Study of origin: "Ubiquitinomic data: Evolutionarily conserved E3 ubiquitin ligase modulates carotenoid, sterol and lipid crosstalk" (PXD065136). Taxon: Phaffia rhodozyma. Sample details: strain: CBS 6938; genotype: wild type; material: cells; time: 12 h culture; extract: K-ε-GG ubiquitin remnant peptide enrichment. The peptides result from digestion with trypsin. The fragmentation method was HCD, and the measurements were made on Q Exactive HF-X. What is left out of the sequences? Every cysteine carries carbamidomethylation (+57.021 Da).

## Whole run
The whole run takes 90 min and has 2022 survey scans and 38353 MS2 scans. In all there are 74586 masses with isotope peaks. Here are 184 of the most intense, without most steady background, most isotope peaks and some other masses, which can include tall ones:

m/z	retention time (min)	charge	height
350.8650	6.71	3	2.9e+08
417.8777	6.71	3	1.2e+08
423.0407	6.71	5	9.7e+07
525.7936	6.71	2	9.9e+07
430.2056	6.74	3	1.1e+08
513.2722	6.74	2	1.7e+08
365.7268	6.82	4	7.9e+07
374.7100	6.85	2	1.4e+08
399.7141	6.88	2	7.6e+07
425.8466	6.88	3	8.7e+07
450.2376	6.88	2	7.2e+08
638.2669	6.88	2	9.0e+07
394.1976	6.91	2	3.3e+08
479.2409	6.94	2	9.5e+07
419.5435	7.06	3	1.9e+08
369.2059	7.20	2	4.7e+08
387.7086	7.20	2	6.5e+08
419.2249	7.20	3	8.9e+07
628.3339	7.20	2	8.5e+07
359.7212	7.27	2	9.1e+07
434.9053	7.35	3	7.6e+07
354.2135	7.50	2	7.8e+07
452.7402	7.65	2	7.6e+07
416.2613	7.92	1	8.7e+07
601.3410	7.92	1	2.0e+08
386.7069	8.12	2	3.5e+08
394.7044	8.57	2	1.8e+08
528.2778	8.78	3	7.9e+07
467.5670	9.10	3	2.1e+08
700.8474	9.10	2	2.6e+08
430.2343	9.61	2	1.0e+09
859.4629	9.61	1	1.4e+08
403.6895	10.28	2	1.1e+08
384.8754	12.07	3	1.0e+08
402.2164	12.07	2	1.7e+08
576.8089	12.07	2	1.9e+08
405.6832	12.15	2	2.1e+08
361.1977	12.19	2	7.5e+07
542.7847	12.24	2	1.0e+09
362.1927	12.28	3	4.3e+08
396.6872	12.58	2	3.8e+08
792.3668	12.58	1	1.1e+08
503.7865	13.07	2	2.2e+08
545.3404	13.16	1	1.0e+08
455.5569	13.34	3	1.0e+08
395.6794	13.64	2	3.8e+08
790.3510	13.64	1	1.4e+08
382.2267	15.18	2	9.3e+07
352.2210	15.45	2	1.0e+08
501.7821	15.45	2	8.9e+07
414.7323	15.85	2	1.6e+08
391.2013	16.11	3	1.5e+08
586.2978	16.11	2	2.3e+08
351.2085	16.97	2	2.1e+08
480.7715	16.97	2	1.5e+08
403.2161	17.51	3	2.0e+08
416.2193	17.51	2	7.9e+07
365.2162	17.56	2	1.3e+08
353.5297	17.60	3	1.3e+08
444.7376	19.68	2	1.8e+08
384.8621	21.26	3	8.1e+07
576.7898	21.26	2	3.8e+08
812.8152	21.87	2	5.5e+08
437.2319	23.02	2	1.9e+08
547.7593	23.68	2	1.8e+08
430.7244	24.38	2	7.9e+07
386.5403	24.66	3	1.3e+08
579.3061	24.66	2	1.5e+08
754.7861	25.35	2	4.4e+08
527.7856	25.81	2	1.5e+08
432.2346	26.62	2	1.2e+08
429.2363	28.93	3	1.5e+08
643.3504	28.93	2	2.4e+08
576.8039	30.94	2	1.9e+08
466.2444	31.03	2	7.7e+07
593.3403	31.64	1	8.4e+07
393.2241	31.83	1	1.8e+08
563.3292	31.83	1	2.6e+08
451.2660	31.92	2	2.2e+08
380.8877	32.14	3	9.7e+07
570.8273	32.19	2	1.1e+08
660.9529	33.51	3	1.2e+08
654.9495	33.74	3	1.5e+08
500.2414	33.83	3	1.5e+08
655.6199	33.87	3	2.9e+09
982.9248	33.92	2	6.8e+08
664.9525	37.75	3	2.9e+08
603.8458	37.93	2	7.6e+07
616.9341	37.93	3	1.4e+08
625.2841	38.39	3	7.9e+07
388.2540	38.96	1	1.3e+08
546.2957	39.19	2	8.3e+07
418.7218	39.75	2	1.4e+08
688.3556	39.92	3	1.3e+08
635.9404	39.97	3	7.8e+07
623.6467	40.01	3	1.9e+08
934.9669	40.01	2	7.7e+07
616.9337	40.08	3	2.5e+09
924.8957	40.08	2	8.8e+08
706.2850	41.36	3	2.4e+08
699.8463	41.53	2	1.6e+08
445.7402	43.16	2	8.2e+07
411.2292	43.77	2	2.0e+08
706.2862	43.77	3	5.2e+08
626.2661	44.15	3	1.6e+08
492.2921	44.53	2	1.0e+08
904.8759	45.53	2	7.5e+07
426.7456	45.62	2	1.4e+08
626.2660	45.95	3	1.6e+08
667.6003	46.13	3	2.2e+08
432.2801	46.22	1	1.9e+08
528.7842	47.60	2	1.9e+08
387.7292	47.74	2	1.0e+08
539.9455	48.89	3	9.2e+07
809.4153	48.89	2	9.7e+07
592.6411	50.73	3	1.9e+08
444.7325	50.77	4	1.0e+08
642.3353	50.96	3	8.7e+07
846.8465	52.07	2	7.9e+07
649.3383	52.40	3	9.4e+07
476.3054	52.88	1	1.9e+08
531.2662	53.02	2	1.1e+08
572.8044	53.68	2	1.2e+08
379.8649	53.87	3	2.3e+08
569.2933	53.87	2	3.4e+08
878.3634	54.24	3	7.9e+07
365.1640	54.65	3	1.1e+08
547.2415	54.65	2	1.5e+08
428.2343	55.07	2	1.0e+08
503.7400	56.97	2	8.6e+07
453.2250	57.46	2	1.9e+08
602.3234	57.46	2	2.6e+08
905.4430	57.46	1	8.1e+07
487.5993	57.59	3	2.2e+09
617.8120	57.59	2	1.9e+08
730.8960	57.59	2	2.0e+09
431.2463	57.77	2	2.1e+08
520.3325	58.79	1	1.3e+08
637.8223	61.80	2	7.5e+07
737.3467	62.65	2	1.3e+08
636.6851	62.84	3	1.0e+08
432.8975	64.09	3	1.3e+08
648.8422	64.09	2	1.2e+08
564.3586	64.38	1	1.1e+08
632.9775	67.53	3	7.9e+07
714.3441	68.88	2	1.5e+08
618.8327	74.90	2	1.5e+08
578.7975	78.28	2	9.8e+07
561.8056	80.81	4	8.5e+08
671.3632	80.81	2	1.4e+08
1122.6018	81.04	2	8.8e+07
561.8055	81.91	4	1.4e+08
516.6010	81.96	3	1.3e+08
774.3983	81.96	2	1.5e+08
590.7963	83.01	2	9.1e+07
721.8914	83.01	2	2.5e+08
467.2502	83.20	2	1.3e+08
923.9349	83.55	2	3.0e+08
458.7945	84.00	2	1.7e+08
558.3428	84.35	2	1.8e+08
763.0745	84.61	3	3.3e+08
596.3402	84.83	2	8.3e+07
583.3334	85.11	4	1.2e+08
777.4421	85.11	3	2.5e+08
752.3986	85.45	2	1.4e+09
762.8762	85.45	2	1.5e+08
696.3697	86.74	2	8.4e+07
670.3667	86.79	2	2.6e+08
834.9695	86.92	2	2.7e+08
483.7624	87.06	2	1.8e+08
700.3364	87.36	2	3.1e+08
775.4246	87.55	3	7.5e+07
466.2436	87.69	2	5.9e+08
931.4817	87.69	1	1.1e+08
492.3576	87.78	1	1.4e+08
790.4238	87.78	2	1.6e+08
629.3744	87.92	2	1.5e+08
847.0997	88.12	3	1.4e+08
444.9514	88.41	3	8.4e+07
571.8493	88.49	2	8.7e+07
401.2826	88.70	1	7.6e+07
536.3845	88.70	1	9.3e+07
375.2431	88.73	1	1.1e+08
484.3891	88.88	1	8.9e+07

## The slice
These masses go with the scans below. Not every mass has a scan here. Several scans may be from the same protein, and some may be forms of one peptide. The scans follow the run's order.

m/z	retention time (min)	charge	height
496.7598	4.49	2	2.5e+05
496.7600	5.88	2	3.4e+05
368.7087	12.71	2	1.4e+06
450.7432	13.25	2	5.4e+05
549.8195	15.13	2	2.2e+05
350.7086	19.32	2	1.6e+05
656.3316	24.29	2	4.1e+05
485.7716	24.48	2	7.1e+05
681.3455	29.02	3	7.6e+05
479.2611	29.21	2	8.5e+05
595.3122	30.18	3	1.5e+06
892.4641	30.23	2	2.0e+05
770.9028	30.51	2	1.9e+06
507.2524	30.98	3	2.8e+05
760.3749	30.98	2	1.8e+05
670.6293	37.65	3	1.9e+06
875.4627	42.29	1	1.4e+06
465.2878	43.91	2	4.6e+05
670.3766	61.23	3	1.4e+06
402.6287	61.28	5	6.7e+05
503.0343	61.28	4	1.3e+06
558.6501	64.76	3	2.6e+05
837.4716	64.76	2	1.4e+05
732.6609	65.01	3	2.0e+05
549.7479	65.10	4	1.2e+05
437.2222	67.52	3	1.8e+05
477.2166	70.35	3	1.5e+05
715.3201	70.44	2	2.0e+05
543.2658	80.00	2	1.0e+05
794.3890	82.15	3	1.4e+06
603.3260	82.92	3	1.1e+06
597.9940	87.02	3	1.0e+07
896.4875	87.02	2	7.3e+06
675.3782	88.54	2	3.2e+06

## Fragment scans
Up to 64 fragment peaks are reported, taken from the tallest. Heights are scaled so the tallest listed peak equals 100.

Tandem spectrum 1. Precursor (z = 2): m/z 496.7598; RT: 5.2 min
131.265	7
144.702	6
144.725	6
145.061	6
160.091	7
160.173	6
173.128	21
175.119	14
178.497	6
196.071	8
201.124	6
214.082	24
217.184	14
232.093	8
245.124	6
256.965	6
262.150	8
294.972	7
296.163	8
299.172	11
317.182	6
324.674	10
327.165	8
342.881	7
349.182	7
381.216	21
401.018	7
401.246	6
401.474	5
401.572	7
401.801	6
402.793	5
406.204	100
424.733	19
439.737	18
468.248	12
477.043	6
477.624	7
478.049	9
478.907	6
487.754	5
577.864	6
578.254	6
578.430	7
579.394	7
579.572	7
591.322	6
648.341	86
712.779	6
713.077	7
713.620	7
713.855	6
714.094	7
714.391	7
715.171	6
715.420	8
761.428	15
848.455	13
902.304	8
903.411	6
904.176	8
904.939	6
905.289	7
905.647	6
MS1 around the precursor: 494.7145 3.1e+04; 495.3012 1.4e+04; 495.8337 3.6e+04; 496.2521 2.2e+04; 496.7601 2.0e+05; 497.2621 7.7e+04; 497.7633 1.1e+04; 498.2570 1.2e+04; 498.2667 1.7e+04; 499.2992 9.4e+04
Match: GSSIK(gg)GSSR
Estimated probability: 0.99
Runners-up: none close
Protein: alpha-1,3-glucan synthase (A0A0F7SQK3, Phaffia rhodozyma)
Peak identities:
* 406.204 = y4
* 648.341 = y5
* 214.082 = b3-H2O
* 381.216 = y6++
* 173.128 = internal SI-CO
* 424.733 = y7++
* 761.428 = y6
* 175.119 = y1
* 848.455 = y7
* 468.248 = y8++
* 324.674 = y5++
* 327.165 = b4-H2O
* 232.093 = b3
* 262.150 = y2
* 349.182 = y3
* 145.061 = b2
* 245.124 = y2-NH3
* 201.124 = internal SI
* 487.754 = p-H2O++

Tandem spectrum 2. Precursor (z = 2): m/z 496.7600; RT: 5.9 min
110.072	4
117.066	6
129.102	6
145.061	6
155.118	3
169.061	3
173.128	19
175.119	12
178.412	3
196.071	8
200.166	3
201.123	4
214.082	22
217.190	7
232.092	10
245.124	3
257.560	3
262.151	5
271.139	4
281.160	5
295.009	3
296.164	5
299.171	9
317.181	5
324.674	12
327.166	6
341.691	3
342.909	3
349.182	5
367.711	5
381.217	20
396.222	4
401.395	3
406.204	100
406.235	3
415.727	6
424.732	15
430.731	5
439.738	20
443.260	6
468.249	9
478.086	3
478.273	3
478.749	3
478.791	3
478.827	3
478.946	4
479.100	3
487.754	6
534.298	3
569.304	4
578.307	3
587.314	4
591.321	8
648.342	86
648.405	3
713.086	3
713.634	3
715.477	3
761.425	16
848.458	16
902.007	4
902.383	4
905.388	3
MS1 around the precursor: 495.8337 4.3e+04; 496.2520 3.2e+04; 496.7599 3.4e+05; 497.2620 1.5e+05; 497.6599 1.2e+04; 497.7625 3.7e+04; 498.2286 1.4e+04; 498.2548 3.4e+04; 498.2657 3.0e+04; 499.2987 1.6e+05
The same precursor as scan 1. The peaks in common include scan 1's y4, y5, y5++, y6, y6++, y7, y7++ and y8++.
Match: GSSIK(gg)GSSR
Estimated probability: 0.99
Runners-up: none close
Protein: alpha-1,3-glucan synthase (A0A0F7SQK3, Phaffia rhodozyma)
Peak identities:
* 406.204 = y4
* 648.342 = y5
* 214.082 = b3-H2O
* 381.217 = y6++
* 173.128 = internal SI-CO
* 761.425 = y6
* 848.458 = y7
* 424.732 = y7++
* 324.674 = y5++
* 175.119 = y1
* 232.092 = b3
* 468.249 = y8++
* 487.754 = p-H2O++
* 327.166 = b4-H2O
* 145.061 = b2
* 443.260 = internal SIK(gg)
* 415.727 = y7-H2O++
* 117.066 = a2
* 262.151 = y2
* 349.182 = y3
* 201.123 = internal SI
* 587.314 = b5
* 569.304 = b5-H2O
* 245.124 = y2-NH3

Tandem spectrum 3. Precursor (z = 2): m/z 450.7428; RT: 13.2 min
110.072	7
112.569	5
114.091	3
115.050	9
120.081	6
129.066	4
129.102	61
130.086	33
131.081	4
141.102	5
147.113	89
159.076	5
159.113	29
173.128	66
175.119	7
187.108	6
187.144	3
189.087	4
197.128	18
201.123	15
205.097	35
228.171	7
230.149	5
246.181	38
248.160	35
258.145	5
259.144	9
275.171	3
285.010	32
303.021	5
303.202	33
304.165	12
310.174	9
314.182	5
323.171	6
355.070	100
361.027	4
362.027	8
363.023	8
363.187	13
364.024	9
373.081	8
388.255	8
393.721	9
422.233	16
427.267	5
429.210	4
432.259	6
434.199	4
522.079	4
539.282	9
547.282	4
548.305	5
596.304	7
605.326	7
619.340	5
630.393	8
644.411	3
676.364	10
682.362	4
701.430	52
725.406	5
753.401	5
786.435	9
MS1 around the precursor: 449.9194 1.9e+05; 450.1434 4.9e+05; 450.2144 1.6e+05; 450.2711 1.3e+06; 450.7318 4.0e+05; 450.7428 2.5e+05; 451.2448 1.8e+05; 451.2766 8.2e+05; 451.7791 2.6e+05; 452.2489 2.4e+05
Match: (pyro)-QIAK(gg)DTK
Estimated probability: 0.99
Runners-up: none close
Protein: alpha-1,3-glucan synthase (A0A0F7SQK3, Phaffia rhodozyma)
Peak identities:
* 147.113 = y1
* 129.102 = y1-H2O
* 248.160 = y2
* 130.086 = y1-NH3
* 197.128 = a2
* 363.187 = y3
* 676.364 = y5
* 605.326 = y4
* 230.149 = y2-H2O
* 427.267 = internal IAK(gg)
* 429.210 = internal AK(gg)D

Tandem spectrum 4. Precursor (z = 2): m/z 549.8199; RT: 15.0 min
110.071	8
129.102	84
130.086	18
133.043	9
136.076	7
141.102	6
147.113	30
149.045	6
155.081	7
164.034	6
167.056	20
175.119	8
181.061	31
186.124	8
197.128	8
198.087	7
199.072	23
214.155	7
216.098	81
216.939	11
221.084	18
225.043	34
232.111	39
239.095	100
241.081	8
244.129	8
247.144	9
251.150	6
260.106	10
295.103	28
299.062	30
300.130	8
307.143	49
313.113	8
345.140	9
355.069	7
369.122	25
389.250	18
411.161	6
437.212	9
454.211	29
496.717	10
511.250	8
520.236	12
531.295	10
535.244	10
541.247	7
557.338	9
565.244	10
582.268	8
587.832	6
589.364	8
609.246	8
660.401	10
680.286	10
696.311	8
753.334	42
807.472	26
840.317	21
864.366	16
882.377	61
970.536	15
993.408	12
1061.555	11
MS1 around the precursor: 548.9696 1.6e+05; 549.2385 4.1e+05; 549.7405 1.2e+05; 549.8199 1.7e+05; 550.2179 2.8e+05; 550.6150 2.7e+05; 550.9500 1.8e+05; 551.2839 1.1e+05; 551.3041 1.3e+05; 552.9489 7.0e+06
Match: KYFATVK(gg)K
Estimated probability: 0.90
Runners-up: none close
Protein: alpha-1,3-glucan synthase (A0A0F7SQK3, Phaffia rhodozyma)
Peak identities:
* 129.102 = y1-H2O
* 147.113 = y1
* 807.472 = y6
* 389.250 = y2
* 130.086 = y1-NH3
* 970.536 = y7
* 660.401 = y5
* 589.364 = y4
* 136.076 = imm. Y

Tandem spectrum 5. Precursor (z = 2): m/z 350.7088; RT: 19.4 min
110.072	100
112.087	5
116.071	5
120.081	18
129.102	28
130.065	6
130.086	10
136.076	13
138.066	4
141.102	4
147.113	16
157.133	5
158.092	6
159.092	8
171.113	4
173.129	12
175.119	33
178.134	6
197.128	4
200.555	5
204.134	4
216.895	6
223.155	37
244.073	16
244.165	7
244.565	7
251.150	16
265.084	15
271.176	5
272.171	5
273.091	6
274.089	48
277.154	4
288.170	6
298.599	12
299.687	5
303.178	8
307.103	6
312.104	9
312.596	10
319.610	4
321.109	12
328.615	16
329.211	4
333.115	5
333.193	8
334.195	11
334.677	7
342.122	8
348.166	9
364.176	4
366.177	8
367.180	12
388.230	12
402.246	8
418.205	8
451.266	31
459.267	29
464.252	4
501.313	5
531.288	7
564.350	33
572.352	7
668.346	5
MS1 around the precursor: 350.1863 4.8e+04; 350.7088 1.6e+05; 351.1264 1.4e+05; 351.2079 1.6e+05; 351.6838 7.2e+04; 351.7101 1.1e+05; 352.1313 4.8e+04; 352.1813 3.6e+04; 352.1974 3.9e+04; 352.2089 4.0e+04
Match: GALGVGAR
Estimated probability: 0.90
Runners-up: none close
Protein: alpha-1,3-glucan synthase (A0A0F7SQK3, Phaffia rhodozyma)
Peak identities:
* 175.119 = y1
* 459.267 = y5
* 303.178 = y3
* 402.246 = y4
* 572.352 = y6
* 158.092 = y1-NH3
* 112.087 = imm. R-NH3

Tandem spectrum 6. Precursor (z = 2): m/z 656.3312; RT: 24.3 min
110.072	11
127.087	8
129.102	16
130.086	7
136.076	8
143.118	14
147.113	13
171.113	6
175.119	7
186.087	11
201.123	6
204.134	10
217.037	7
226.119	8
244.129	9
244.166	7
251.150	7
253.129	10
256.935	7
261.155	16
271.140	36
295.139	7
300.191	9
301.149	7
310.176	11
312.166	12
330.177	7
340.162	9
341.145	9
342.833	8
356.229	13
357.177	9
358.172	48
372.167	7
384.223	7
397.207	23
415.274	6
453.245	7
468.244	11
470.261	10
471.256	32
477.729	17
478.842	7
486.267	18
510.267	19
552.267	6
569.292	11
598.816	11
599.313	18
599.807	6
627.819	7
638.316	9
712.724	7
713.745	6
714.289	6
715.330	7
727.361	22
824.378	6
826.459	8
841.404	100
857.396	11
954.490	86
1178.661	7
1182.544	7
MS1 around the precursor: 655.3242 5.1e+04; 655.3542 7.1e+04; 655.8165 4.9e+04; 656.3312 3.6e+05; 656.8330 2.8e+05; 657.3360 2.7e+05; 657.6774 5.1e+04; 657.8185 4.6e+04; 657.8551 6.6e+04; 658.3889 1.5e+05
Match: DK(gg)INASTASYK
Estimated probability: 0.99
Runners-up: none close
Protein: alpha-1,3-glucan synthase (A0A0F7SQK3, Phaffia rhodozyma)
Peak identities:
* 841.404 = y8
* 954.490 = y9
* 358.172 = b2
* 471.256 = b3
* 397.207 = y3
* 727.361 = y7
* 129.102 = y1-H2O
* 147.113 = y1
* 356.229 = internal K(gg)I
* 468.244 = y4
* 310.176 = y2
* 598.816 = y10++
* 186.087 = internal NA
* 569.292 = y5
* 340.162 = b2-H2O
* 341.145 = b2-NH3
* 136.076 = imm. Y
* 453.245 = b3-H2O
* 130.086 = y1-NH3
* 330.177 = a2
* 824.378 = y8-NH3
* 552.267 = y5-NH3

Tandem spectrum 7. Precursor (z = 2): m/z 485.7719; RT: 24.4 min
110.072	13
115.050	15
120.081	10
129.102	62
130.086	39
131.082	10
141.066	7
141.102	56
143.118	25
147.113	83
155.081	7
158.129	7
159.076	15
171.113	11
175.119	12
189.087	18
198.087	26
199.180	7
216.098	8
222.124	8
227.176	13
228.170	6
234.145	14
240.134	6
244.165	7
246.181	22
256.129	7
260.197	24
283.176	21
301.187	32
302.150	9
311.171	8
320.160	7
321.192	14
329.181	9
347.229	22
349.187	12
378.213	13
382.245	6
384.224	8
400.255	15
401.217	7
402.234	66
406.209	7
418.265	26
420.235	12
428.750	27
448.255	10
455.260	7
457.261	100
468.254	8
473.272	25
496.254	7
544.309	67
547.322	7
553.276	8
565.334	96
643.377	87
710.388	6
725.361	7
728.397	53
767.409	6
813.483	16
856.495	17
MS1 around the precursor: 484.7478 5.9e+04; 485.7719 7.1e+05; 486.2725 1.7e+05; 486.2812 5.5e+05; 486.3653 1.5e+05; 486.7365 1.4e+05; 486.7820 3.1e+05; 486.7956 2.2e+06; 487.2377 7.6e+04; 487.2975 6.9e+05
Match: K(gg)YFATVK
Estimated probability: 0.99
Runners-up: none close
Protein: alpha-1,3-glucan synthase (A0A0F7SQK3, Phaffia rhodozyma)
Peak identities:
* 565.334 = y5
* 147.113 = y1
* 129.102 = y1-H2O
* 728.397 = y6
* 130.086 = y1-NH3
* 418.265 = y4
* 246.181 = y2
* 347.229 = y3
* 400.255 = y4-H2O
* 378.213 = a2
* 120.081 = imm. F
* 302.150 = internal FAT-H2O
* 553.276 = b3
* 725.361 = b5
* 320.160 = internal FAT
* 406.209 = b2
* 547.322 = y5-H2O
* 228.170 = y2-H2O
* 710.388 = y6-H2O
Apparently also in the isolation window: GTGIVAAPASK, 2+, precursor 486.28. Ions: b2 159.076, b3 216.098, y2 234.145, b4 329.181, y4 402.234, y5 473.272, y6 544.309, y7 643.377, y9 813.483

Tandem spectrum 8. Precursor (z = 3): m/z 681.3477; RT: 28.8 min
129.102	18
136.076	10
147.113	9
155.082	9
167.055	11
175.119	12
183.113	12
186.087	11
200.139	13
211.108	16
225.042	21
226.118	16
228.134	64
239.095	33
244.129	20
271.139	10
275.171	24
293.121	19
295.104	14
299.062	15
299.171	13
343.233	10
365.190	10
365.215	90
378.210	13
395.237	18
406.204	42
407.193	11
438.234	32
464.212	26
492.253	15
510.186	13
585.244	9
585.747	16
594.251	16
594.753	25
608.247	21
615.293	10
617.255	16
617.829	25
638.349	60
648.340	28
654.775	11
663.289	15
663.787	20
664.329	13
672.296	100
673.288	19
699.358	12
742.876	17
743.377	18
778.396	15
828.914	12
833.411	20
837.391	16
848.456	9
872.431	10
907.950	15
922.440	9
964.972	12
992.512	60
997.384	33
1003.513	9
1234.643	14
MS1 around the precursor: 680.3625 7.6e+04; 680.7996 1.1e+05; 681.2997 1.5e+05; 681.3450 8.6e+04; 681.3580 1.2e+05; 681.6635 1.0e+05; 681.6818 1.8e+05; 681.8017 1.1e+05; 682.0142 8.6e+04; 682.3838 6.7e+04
Match: unassigned

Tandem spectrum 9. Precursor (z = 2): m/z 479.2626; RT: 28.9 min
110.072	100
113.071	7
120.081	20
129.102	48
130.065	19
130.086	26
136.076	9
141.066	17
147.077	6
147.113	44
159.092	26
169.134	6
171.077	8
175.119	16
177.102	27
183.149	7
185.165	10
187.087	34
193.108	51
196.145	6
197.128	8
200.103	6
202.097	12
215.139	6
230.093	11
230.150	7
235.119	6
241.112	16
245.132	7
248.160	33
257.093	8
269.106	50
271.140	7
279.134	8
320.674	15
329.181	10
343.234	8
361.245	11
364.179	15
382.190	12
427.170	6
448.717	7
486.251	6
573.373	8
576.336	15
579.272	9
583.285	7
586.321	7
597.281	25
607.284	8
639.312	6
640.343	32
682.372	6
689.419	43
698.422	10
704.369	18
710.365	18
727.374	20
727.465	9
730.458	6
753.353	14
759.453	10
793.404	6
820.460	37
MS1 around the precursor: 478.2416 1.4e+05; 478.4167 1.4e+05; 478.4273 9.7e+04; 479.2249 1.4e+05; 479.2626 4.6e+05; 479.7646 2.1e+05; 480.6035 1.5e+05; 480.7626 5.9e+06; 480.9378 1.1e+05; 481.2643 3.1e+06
Match: HMLSQLTK
Estimated probability: 0.99
Runners-up: none close
Protein: alpha-1,3-glucan synthase (A0A0F7SQK3, Phaffia rhodozyma)
Peak identities:
* 110.072 = imm. H
* 269.106 = b2
* 129.102 = y1-H2O
* 147.113 = y1
* 689.419 = y6
* 820.460 = y7
* 248.160 = y2
* 130.086 = y1-NH3
* 597.281 = b5
* 710.365 = b6
* 241.112 = a2
* 576.336 = y5
* 364.179 = b3-H2O
* 382.190 = b3
* 361.245 = y3
* 329.181 = internal LSQ
* 579.272 = b5-H2O
* 197.128 = internal LT-H2O
* 343.234 = y3-H2O
* 230.150 = y2-H2O
* 245.132 = internal ML
* 793.404 = b7-H2O
* 215.139 = internal LT
* 682.372 = a6

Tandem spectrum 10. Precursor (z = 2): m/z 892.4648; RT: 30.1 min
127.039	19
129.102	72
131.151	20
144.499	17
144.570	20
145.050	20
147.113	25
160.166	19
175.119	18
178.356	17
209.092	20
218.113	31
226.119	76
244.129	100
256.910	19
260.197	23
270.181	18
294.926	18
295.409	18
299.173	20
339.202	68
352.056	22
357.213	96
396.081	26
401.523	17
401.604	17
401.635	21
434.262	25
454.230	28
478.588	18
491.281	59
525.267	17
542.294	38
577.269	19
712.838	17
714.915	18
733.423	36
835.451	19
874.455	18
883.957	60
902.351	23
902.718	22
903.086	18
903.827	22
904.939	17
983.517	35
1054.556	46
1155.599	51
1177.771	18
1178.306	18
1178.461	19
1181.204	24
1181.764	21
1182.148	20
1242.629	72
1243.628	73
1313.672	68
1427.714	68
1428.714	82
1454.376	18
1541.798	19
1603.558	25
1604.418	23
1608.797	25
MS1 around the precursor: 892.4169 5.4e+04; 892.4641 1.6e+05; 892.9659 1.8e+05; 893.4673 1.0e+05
Match: DKINASTASYK(gg)GSSIK
Estimated probability: 0.99
Runners-up: none close
Protein: alpha-1,3-glucan synthase (A0A0F7SQK3, Phaffia rhodozyma)
Peak identities:
* 244.129 = b2
* 357.213 = b3
* 1428.714 = y13 iso1
* 226.119 = b2-H2O
* 1243.628 = y11 iso1
* 129.102 = y1-H2O
* 1242.629 = y11
* 1427.714 = y13
* 1313.672 = y12
* 339.202 = b3-H2O
* 883.957 = p-NH3++
* 491.281 = y5
* 1155.599 = y10
* 1054.556 = y9
* 542.294 = b5
* 733.423 = y6
* 983.517 = y8
* 454.230 = b4-NH3
* 147.113 = y1
* 434.262 = y4
* 260.197 = y2
* 299.173 = internal INA
* 525.267 = b5-NH3

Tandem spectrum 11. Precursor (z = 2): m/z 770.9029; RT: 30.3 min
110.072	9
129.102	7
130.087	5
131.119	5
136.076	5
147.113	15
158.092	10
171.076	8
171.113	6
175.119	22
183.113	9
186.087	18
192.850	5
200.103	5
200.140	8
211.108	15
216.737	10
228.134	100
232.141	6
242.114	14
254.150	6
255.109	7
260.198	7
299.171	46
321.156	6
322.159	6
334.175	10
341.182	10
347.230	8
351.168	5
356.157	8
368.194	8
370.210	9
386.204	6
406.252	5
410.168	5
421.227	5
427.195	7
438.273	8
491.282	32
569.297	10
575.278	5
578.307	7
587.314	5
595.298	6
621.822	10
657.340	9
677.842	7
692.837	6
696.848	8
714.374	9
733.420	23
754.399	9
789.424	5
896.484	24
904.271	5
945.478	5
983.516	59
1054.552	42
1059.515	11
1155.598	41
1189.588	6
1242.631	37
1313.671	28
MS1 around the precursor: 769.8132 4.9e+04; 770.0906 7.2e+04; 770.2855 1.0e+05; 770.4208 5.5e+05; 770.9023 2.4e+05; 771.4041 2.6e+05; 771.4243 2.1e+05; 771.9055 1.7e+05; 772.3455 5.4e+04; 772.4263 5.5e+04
Against scan 10, this peptide measures about 243.12 Da lighter. Shared peaks include that scan's y2, y5, y6, y8, y9, y10, y11 and y12. Shifted by that mass: scan 10's b5 to 299.171 (b3 here).
Match: INASTASYK(gg)GSSIK
Estimated probability: 0.99
Runners-up: none close
Protein: alpha-1,3-glucan synthase (A0A0F7SQK3, Phaffia rhodozyma)
Peak identities:
* 228.134 = b2
* 983.516 = y8
* 299.171 = b3
* 1054.552 = y9
* 1155.598 = y10
* 1242.631 = y11
* 491.282 = y5
* 1313.671 = y12
* 896.484 = y7
* 733.420 = y6
* 186.087 = internal NA
* 211.108 = b2-NH3
* 147.113 = y1
* 158.092 = internal NA-CO
* 569.297 = y10-H2O++
* 621.822 = y11++
* 657.340 = y12++
* 368.194 = b4-H2O
* 200.140 = a2
* 347.230 = y3
* 260.198 = y2
* 129.102 = y1-H2O
* 578.307 = y10++
* 386.204 = b4
* 136.076 = imm. Y
* 130.087 = y1-NH3

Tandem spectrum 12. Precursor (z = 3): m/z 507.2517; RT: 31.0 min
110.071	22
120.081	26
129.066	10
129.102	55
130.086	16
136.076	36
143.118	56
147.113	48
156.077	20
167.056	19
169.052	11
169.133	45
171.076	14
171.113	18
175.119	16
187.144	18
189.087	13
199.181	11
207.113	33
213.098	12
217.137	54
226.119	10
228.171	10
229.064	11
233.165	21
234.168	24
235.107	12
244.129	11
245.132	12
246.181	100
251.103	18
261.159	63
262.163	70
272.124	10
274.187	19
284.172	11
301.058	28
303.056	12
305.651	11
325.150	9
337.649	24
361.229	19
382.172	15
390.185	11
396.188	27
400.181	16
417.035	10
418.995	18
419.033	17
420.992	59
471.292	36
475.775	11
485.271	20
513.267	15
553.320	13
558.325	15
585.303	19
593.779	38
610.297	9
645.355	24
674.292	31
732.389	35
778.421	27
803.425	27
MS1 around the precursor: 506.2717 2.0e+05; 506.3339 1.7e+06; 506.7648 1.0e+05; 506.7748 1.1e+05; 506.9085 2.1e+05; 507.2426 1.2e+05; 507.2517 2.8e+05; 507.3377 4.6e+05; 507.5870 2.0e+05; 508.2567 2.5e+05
Match: IMDDK(gg)ASSSPLNK
Estimated probability: 0.99
Runners-up: none close
Protein: alpha-1,3-glucan synthase (A0A0F7SQK3, Phaffia rhodozyma)
Peak identities:
* 261.159 = y2
* 129.102 = y1-H2O
* 217.137 = a2
* 147.113 = y1
* 471.292 = y4
* 732.389 = y7
* 803.425 = y8
* 645.355 = y6
* 130.086 = y1-NH3
* 558.325 = y5
* 245.132 = b2
* 244.129 = y2-NH3
* 272.124 = internal SSP

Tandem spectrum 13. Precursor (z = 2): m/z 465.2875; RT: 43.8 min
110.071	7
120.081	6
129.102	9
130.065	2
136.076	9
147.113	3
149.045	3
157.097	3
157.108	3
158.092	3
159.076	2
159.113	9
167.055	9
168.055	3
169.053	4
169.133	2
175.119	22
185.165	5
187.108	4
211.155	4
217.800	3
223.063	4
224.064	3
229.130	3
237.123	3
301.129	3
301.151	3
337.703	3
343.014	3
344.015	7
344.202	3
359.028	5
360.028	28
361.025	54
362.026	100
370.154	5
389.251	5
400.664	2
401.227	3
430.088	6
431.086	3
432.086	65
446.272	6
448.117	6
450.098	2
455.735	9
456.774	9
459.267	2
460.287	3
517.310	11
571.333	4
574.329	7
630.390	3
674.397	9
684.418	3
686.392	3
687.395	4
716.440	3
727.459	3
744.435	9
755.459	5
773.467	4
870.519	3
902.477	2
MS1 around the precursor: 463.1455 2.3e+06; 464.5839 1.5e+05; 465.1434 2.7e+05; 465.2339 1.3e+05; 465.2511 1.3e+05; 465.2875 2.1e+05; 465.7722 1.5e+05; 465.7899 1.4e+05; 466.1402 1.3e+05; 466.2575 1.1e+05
Match: RVPAFLAR
Estimated probability: 0.90
Runners-up: none close
Protein: alpha-1,3-glucan synthase (A0A0F7SQK3, Phaffia rhodozyma)
Peak identities:
* 175.119 = y1
* 674.397 = y6
* 456.774 = p-NH3++
* 120.081 = imm. F
* 755.459 = b7
* 773.467 = y7
* 571.333 = b5
* 158.092 = y1-NH3
* 727.459 = a7
* 684.418 = b6
* 157.108 = y1-H2O
* 337.703 = y6++
* 229.130 = y2-NH3
Apparently also in the isolation window: SVNLAISAR, 2+, precursor 465.77. Ions: b2 187.108, b3 301.151, y4 446.272, y5 517.310, y6 630.390, y7 744.435

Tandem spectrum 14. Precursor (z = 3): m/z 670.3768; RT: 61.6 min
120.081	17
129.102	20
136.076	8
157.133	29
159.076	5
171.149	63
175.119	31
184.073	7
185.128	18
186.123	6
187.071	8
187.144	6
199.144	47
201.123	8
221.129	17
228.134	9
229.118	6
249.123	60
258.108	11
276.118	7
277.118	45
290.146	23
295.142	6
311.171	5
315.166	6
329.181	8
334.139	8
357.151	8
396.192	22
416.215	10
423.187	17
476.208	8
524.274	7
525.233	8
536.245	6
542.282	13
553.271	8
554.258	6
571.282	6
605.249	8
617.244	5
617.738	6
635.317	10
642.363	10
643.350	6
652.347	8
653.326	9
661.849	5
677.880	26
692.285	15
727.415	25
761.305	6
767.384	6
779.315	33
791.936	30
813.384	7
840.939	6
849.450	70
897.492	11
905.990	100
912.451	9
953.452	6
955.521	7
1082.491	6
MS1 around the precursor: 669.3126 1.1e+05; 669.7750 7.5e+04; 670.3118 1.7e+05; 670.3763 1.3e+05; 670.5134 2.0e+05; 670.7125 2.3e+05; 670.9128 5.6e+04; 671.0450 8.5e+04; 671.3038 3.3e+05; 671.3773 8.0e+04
Match: VVIDEVAEK(gg)LRPENKR
Estimated probability: 0.95
Runners-up: none close
Protein: alpha-1,3-glucan synthase (A0A0F7SQK3, Phaffia rhodozyma)
Peak identities:
* 905.990 = y14++
* 849.450 = y13++
* 171.149 = a2
* 199.144 = b2
* 175.119 = y1
* 791.936 = y12++
* 677.880 = y10++
* 727.415 = y11++
* 642.363 = y9++
* 201.123 = internal ID-CO
* 955.521 = y15++
* 643.350 = y5
* 840.939 = y13-NH3++
* 229.118 = internal ID

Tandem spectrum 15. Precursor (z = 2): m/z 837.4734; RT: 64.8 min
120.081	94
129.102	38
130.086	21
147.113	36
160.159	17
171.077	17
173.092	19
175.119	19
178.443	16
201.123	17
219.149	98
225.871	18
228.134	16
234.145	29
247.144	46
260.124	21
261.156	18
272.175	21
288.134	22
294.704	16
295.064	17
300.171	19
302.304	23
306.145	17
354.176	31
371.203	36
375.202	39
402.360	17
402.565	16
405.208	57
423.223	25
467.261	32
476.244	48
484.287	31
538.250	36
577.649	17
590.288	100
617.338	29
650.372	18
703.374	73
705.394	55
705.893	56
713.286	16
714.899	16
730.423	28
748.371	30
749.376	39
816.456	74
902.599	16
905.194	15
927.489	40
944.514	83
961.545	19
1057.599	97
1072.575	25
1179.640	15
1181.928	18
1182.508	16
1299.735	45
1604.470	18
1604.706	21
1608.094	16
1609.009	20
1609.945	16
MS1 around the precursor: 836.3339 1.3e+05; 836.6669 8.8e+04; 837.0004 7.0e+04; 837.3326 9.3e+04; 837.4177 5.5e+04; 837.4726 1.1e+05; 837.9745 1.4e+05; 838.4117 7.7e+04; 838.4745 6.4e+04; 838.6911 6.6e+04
Match: FVQK(gg)LQLLNAGNSK
Estimated probability: 0.99
Runners-up: none close
Protein: alpha-1,3-glucan synthase (A0A0F7SQK3, Phaffia rhodozyma)
Peak identities:
* 590.288 = y6
* 219.149 = a2
* 1057.599 = y10
* 120.081 = imm. F
* 944.514 = y9
* 816.456 = y8
* 703.374 = y7
* 405.208 = y4
* 705.893 = y12-NH3++
* 705.394 = y12-H2O++
* 476.244 = y5
* 247.144 = b2
* 1299.735 = y11
* 927.489 = y9-NH3
* 375.202 = b3
* 129.102 = y1-H2O
* 147.113 = y1
* 371.203 = internal QK(gg)
* 484.287 = internal QK(gg)L
* 617.338 = b4
* 234.145 = y2
* 730.423 = b5
* 130.086 = y1-NH3
* 650.372 = y11++
* 228.134 = internal VQ

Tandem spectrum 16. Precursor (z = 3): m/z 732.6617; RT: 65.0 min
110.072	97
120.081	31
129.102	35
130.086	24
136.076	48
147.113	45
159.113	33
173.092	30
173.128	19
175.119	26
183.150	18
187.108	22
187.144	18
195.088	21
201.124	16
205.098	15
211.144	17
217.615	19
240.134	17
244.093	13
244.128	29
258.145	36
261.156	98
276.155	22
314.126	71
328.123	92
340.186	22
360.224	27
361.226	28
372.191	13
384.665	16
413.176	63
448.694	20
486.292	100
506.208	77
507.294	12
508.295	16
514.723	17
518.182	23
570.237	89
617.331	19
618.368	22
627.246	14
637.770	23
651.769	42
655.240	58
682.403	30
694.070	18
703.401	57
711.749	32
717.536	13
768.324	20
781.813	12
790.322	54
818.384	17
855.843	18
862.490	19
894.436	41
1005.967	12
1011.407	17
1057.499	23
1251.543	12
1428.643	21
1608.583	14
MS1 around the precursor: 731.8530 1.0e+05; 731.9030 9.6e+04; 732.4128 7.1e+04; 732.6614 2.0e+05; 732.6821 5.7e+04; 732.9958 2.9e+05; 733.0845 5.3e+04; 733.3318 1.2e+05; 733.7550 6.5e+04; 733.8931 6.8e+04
Match: HGCYHLGADQYYNMPLEK
Estimated probability: 0.99
Runners-up: none close
Protein: alpha-1,3-glucan synthase (A0A0F7SQK3, Phaffia rhodozyma)
Peak identities:
* 486.292 = y4
* 110.072 = imm. H
* 328.123 = b5++
* 570.237 = b10++
* 506.208 = b9++
* 413.176 = b7++
* 655.240 = b5
* 790.322 = b13++
* 136.076 = imm. Y
* 147.113 = y1
* 651.769 = b11++
* 894.436 = y7
* 258.145 = y2-H2O
* 129.102 = y1-H2O
* 130.086 = y1-NH3
* 1057.499 = y8
* 518.182 = b4
* 340.186 = internal PLE
* 276.155 = y2
* 1428.643 = y12
* 195.088 = b2
* 768.324 = b6
* 448.694 = b8++
* 617.331 = y5
* 855.843 = b14++
* 183.150 = internal PL-CO
* 1011.407 = b9
* 211.144 = internal PL
* 384.665 = b6++
* 627.246 = a5
* 244.093 = internal DQ
* 781.813 = b13-NH3++

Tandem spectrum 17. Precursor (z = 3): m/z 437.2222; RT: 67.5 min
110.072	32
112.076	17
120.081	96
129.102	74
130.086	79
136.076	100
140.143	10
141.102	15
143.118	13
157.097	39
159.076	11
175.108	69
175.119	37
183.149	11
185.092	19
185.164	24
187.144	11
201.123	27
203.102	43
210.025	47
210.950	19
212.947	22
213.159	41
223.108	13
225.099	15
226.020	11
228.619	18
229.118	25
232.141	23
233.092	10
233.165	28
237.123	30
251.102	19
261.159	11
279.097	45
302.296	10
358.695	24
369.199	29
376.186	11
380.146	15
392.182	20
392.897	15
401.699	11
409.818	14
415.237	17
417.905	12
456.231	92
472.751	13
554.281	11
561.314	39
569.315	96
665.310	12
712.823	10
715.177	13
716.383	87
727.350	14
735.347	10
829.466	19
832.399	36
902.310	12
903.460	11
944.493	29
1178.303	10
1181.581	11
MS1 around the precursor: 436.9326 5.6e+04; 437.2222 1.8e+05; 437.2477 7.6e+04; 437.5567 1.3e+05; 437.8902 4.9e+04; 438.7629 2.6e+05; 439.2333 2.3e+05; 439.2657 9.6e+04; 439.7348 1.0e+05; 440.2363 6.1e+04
Match: TTYDLFLSHGR
Estimated probability: 0.99
Runners-up: none close
Protein: Vacuolar sorting protein PEP3/VPS18 (A0A0F7SVY6, Phaffia rhodozyma)
Peak identities:
* 136.076 = imm. Y
* 120.081 = imm. F
* 569.315 = y5
* 456.231 = y4
* 716.383 = y6
* 175.108 = a2
* 279.097 = internal YD
* 203.102 = b2
* 175.119 = y1
* 110.072 = imm. H
* 944.493 = y8
* 369.199 = y3
* 233.165 = internal LF-CO
* 201.123 = internal LS
* 229.118 = internal DL
* 358.695 = y6++
* 232.141 = y2
* 392.182 = internal YDL
* 251.102 = internal YD-CO
* 185.092 = b2-H2O
* 829.466 = y7
* 228.619 = y4++
* 415.237 = y7++
* 380.146 = internal TYD
* 225.099 = internal SH
* 472.751 = y8++
* 376.186 = internal DLF
* 261.159 = internal LF
* 554.281 = y9++

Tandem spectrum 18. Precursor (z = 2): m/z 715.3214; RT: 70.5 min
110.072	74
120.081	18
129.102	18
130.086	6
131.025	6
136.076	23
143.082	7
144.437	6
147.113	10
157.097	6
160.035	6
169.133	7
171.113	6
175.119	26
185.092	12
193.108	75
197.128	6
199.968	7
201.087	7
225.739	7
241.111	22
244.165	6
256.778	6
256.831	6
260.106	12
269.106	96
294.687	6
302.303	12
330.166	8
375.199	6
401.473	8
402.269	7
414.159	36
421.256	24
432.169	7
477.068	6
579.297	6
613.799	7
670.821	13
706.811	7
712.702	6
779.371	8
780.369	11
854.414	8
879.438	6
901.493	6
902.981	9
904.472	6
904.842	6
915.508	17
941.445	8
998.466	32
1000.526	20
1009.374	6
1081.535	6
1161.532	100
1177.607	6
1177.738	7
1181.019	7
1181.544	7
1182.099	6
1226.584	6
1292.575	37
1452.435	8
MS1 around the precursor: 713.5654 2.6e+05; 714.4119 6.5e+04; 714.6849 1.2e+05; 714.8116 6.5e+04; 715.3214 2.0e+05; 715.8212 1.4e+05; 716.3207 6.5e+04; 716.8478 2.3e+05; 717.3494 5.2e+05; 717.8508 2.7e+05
Match: HMYGSGNFDVFR
Estimated probability: 0.99
Runners-up: none close
Protein: alpha-1,3-glucan synthase (A0A0F7SQK3, Phaffia rhodozyma)
Peak identities:
* 1161.532 = y10
* 269.106 = b2
* 110.072 = imm. H
* 1292.575 = y11
* 414.159 = b3-H2O
* 998.466 = y9
* 175.119 = y1
* 421.256 = y3
* 136.076 = imm. Y
* 241.111 = a2
* 120.081 = imm. F
* 780.369 = y6-NH3
* 941.445 = y8
* 854.414 = y7
* 432.169 = b3
* 706.811 = p-NH3++
* 1009.374 = b9

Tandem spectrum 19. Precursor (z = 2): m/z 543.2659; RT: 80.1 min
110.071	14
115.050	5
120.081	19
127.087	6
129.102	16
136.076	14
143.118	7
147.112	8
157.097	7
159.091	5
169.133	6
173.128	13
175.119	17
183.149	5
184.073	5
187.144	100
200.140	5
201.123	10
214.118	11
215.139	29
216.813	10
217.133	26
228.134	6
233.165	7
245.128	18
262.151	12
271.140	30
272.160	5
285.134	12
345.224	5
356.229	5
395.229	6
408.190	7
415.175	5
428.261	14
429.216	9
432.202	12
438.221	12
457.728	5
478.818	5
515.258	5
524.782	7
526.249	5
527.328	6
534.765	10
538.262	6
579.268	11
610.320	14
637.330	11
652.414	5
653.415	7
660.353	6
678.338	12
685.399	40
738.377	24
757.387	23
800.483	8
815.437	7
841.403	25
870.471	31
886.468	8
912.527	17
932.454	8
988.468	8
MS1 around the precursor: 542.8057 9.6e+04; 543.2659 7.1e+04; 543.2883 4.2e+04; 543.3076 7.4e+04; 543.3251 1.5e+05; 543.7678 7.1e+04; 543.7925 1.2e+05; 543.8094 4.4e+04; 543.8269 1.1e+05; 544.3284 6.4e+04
Match: PFYVFPCR
Estimated probability: 0.99
Runners-up: none close
Protein: Vacuolar sorting protein PEP3/VPS18 (A0A0F7SVY6, Phaffia rhodozyma)
Peak identities:
* 217.133 = a2
* 841.403 = y6
* 120.081 = imm. F
* 245.128 = b2
* 175.119 = y1
* 136.076 = imm. Y
* 678.338 = y5
* 432.202 = y3
* 579.268 = y4
* 988.468 = y7
* 408.190 = b3
* 415.175 = y3-NH3

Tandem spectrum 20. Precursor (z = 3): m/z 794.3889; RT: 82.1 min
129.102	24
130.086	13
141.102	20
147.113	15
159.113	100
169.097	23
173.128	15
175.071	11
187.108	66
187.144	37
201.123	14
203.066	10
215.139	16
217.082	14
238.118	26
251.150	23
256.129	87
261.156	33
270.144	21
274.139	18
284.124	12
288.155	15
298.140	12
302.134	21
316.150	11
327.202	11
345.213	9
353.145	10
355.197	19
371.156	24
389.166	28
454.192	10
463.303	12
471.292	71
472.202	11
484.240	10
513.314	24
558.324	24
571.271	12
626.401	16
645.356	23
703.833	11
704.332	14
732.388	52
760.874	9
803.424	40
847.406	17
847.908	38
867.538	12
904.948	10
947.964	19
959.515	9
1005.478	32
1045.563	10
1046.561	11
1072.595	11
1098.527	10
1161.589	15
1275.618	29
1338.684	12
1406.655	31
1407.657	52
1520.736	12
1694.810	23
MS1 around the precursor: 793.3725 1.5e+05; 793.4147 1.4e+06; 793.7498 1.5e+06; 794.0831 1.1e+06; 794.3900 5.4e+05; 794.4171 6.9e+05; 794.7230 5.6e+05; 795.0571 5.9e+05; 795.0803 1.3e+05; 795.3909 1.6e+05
Relative to scan 12, this peptide measures about 861.41 Da heavier. Recurring here: scan 12's y1, y2, y4, y5, y6, y7 and y8.
Match: VSSVDSISSIMDDK(gg)ASSSPLNK
Estimated probability: 0.99
Runners-up: none close
Protein: alpha-1,3-glucan synthase (A0A0F7SQK3, Phaffia rhodozyma)
Peak identities:
* 159.113 = a2
* 256.129 = b3-H2O
* 471.292 = y4
* 187.108 = b2
* 732.388 = y7
* 1407.657 = y12 iso1
* 803.424 = y8
* 261.156 = y2
* 1406.655 = y12
* 1275.618 = y11
* 389.166 = internal SSVD
* 129.102 = y1-H2O
* 558.324 = y5
* 169.097 = b2-H2O
* 645.356 = y6
* 302.134 = internal SVD
* 270.144 = internal SIS-H2O
* 355.197 = b4-H2O
* 274.139 = b3
* 847.406 = y15++
* 288.155 = internal SIS
* 173.128 = internal SI-CO
* 147.113 = y1
* 704.332 = y12++ iso1
* 201.123 = internal SI
* 130.086 = y1-NH3
* 298.140 = internal DSI-H2O
* 284.124 = internal SVD-H2O
* 1046.561 = y9 iso1
* 703.833 = y12++
* 175.071 = internal SS
* 316.150 = internal DSI
* 1045.563 = y9
* 203.066 = internal DS

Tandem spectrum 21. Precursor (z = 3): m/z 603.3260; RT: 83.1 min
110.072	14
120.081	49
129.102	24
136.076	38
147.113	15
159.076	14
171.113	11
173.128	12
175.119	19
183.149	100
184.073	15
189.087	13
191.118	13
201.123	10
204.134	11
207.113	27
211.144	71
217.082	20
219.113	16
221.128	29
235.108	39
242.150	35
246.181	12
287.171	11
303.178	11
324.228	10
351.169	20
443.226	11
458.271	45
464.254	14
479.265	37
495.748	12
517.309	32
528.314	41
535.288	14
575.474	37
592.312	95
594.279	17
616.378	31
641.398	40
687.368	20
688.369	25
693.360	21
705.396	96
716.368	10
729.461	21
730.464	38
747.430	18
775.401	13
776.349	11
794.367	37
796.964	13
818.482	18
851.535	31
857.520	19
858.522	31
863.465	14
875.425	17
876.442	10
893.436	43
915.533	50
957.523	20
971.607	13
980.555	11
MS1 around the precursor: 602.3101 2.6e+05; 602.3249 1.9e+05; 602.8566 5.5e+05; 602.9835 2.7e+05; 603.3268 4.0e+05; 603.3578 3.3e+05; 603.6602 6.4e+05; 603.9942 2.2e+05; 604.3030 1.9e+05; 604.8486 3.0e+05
Match: AEK(gg)TSYVPIIGALM(ox)GK
Estimated probability: 0.99
Runners-up: none close
Protein: alpha-1,3-glucan synthase (A0A0F7SQK3, Phaffia rhodozyma)
Peak identities:
* 705.396 = y7
* 592.312 = y6
* 915.533 = y9
* 458.271 = y9++
* 893.436 = b7
* 528.314 = y6-CH4SO
* 641.398 = y7-CH4SO
* 136.076 = imm. Y
* 794.367 = b6
* 242.150 = internal IGA
* 851.535 = y9-CH4SO
* 688.369 = y7-NH3
* 129.102 = y1-H2O
* 351.169 = y3
* 818.482 = y8
* 875.425 = b7-H2O
* 147.113 = y1
* 535.288 = y5
* 464.254 = y4
* 495.748 = b8++
* 287.171 = y3-CH4SO
* 443.226 = b3
* 776.349 = b6-H2O
* 204.134 = y2
* 324.228 = internal PII
Apparently also in the isolation window: AYIQLVGTLAR, 2+, precursor 602.86. Ions: y1 175.119, b2 235.108, y5 517.309, y6 616.378, y7 729.461, y8 857.520

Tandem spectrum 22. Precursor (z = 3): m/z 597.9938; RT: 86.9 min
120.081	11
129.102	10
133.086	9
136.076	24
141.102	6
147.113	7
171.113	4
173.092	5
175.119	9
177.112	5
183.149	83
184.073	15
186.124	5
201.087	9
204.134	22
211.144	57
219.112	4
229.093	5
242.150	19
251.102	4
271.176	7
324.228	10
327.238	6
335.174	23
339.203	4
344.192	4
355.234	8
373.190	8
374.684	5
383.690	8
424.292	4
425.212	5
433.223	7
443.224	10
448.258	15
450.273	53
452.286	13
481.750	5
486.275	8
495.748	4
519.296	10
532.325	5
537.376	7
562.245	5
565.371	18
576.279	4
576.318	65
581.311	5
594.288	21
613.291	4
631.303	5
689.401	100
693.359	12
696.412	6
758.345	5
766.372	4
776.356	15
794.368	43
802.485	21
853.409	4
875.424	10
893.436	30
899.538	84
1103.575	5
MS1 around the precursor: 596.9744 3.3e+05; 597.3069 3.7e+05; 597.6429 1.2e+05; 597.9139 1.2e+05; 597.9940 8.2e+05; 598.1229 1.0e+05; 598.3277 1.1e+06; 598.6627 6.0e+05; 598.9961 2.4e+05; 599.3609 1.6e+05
Relative to scan 21, this peptide measures about 16.00 Da lighter. Recurring here: scan 21's b3, b6, b7, b8++, y1 and y2. Moved by the same mass: scan 21's y3 to 335.174, y4 to 448.258, y5 to 519.296, y6 to 576.318, y7 to 689.401.
Match: AEK(gg)TSYVPIIGALMGK
Estimated probability: 0.99
Runners-up: none close
Protein: alpha-1,3-glucan synthase (A0A0F7SQK3, Phaffia rhodozyma)
Peak identities:
* 689.401 = y7
* 899.538 = y9
* 183.149 = internal PI-CO
* 576.318 = y6
* 211.144 = internal PI
* 450.273 = y9++
* 794.368 = b6
* 893.436 = b7
* 136.076 = imm. Y
* 335.174 = y3
* 204.134 = y2
* 594.288 = internal K(gg)TSY
* 802.485 = y8
* 242.150 = internal IGA
* 565.371 = internal PIIGAL
* 448.258 = y4
* 776.356 = b6-H2O
* 452.286 = internal PIIGA
* 875.424 = b7-H2O
* 324.228 = internal PII
* 129.102 = y1-H2O
* 443.224 = b3
* 519.296 = y5
* 201.087 = b2
* 373.190 = internal GALM
* 355.234 = internal IIGA
* 147.113 = y1
* 173.092 = a2
* 186.124 = y2-H2O
* 425.212 = b3-H2O
* 1103.575 = b9
* 631.303 = b5
* 251.102 = internal SY
* 613.291 = b5-H2O
* 171.113 = internal IG
* 766.372 = a6
* 495.748 = b8++
* 344.192 = internal K(gg)T

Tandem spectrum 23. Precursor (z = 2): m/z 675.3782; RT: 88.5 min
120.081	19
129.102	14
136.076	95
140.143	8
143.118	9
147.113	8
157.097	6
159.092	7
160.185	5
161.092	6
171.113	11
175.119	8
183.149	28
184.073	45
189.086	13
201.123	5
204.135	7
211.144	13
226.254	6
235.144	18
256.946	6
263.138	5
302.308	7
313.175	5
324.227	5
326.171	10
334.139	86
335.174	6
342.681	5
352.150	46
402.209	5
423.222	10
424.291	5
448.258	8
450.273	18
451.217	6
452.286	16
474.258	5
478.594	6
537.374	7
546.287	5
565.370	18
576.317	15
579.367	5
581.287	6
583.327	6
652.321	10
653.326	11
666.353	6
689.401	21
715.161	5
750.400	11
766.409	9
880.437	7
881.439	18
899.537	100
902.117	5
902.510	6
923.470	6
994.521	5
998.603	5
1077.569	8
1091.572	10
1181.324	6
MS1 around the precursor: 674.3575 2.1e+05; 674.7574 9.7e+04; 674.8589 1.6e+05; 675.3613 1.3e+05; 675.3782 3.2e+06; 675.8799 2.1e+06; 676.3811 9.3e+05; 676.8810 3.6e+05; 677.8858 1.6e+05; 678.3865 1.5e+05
Relative to scan 22, the neutral mass is about 442.22 Da lighter. Shared peaks include scan 22's y1, y2, y3, y4, y6, y7, y9 and y9++. Shifted by that mass: that scan's b5 to 189.086 (b2 here), b6 to 352.150 (b3 here), b7 to 451.217 (b4 here).
Match: TSYVPIIGALMGK
Estimated probability: 0.99
Runners-up: none close
Protein: alpha-1,3-glucan synthase (A0A0F7SQK3, Phaffia rhodozyma)
Peak identities:
* 899.537 = y9
* 136.076 = imm. Y
* 334.139 = b3-H2O
* 352.150 = b3
* 183.149 = internal PI-CO
* 689.401 = y7
* 565.370 = internal PIIGAL
* 450.273 = y9++
* 235.144 = internal YV-CO
* 452.286 = internal PIIGA
* 576.317 = y6
* 129.102 = y1-H2O
* 211.144 = internal PI
* 189.086 = b2
* 171.113 = internal IG
* 423.222 = a4
* 143.118 = internal IG-CO
* 147.113 = y1
* 448.258 = y4
* 204.135 = y2
* 335.174 = y3
* 451.217 = b4
* 161.092 = a2
* 998.603 = y10
* 263.138 = internal YV
* 324.227 = internal PII

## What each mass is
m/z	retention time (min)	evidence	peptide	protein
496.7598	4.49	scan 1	GSSIK(gg)GSSR	alpha-1,3-glucan synthase (A0A0F7SQK3)
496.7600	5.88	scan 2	GSSIK(gg)GSSR	alpha-1,3-glucan synthase (A0A0F7SQK3)
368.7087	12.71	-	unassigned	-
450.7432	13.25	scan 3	(pyro)-QIAK(gg)DTK	alpha-1,3-glucan synthase (A0A0F7SQK3)
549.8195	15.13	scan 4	KYFATVK(gg)K	alpha-1,3-glucan synthase (A0A0F7SQK3)
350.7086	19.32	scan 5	GALGVGAR	alpha-1,3-glucan synthase (A0A0F7SQK3)
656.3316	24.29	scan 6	DK(gg)INASTASYK	alpha-1,3-glucan synthase (A0A0F7SQK3)
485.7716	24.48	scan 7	K(gg)YFATVK	alpha-1,3-glucan synthase (A0A0F7SQK3)
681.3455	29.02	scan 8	unassigned	-
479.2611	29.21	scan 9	HMLSQLTK	alpha-1,3-glucan synthase (A0A0F7SQK3)
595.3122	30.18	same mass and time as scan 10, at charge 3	DKINASTASYK(gg)GSSIK	alpha-1,3-glucan synthase (A0A0F7SQK3)
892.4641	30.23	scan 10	DKINASTASYK(gg)GSSIK	alpha-1,3-glucan synthase (A0A0F7SQK3)
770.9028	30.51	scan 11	INASTASYK(gg)GSSIK	alpha-1,3-glucan synthase (A0A0F7SQK3)
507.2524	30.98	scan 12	IMDDK(gg)ASSSPLNK	alpha-1,3-glucan synthase (A0A0F7SQK3)
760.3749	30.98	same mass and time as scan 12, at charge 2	IMDDK(gg)ASSSPLNK	alpha-1,3-glucan synthase (A0A0F7SQK3)
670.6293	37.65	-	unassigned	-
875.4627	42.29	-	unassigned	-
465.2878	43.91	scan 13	RVPAFLAR	alpha-1,3-glucan synthase (A0A0F7SQK3)
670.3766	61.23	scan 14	VVIDEVAEK(gg)LRPENKR	alpha-1,3-glucan synthase (A0A0F7SQK3)
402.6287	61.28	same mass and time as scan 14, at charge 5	VVIDEVAEK(gg)LRPENKR	alpha-1,3-glucan synthase (A0A0F7SQK3)
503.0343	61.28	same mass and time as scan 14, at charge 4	VVIDEVAEK(gg)LRPENKR	alpha-1,3-glucan synthase (A0A0F7SQK3)
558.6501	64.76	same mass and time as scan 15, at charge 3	FVQK(gg)LQLLNAGNSK	alpha-1,3-glucan synthase (A0A0F7SQK3)
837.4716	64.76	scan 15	FVQK(gg)LQLLNAGNSK	alpha-1,3-glucan synthase (A0A0F7SQK3)
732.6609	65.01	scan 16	HGCYHLGADQYYNMPLEK	alpha-1,3-glucan synthase (A0A0F7SQK3)
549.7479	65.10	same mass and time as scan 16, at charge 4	HGCYHLGADQYYNMPLEK	alpha-1,3-glucan synthase (A0A0F7SQK3)
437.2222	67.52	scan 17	TTYDLFLSHGR	Vacuolar sorting protein PEP3/VPS18 (A0A0F7SVY6)
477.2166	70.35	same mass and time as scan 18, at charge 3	HMYGSGNFDVFR	alpha-1,3-glucan synthase (A0A0F7SQK3)
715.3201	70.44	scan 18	HMYGSGNFDVFR	alpha-1,3-glucan synthase (A0A0F7SQK3)
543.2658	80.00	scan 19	PFYVFPCR	Vacuolar sorting protein PEP3/VPS18 (A0A0F7SVY6)
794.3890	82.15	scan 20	VSSVDSISSIMDDK(gg)ASSSPLNK	alpha-1,3-glucan synthase (A0A0F7SQK3)
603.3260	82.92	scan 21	AEK(gg)TSYVPIIGALM(ox)GK	alpha-1,3-glucan synthase (A0A0F7SQK3)
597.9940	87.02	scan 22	AEK(gg)TSYVPIIGALMGK	alpha-1,3-glucan synthase (A0A0F7SQK3)
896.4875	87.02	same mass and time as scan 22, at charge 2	AEK(gg)TSYVPIIGALMGK	alpha-1,3-glucan synthase (A0A0F7SQK3)
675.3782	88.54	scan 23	TSYVPIIGALMGK	alpha-1,3-glucan synthase (A0A0F7SQK3)

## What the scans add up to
- Scans 1, 2, 3, 4, 5, 6, 7, 9, 10, 11, 12, 13, 14, 15, 16, 18, 20, 21, 22 and 23: 18 peptides of alpha-1,3-glucan synthase (A0A0F7SQK3, Phaffia rhodozyma). These scans cover residues 460-471, 533-550, 953-960, 1104-1119, 1423-1438, 1555-1562, 1583-1590, 1735-1741, 1765-1786, 1802-1815 and 1830-1857 of its 2346 residues.
- Scans 17 and 19: 2 peptides of Vacuolar sorting protein PEP3/VPS18 (A0A0F7SVY6, Phaffia rhodozyma). These scans cover residues 628-638 and 956-963 of its 1138 residues.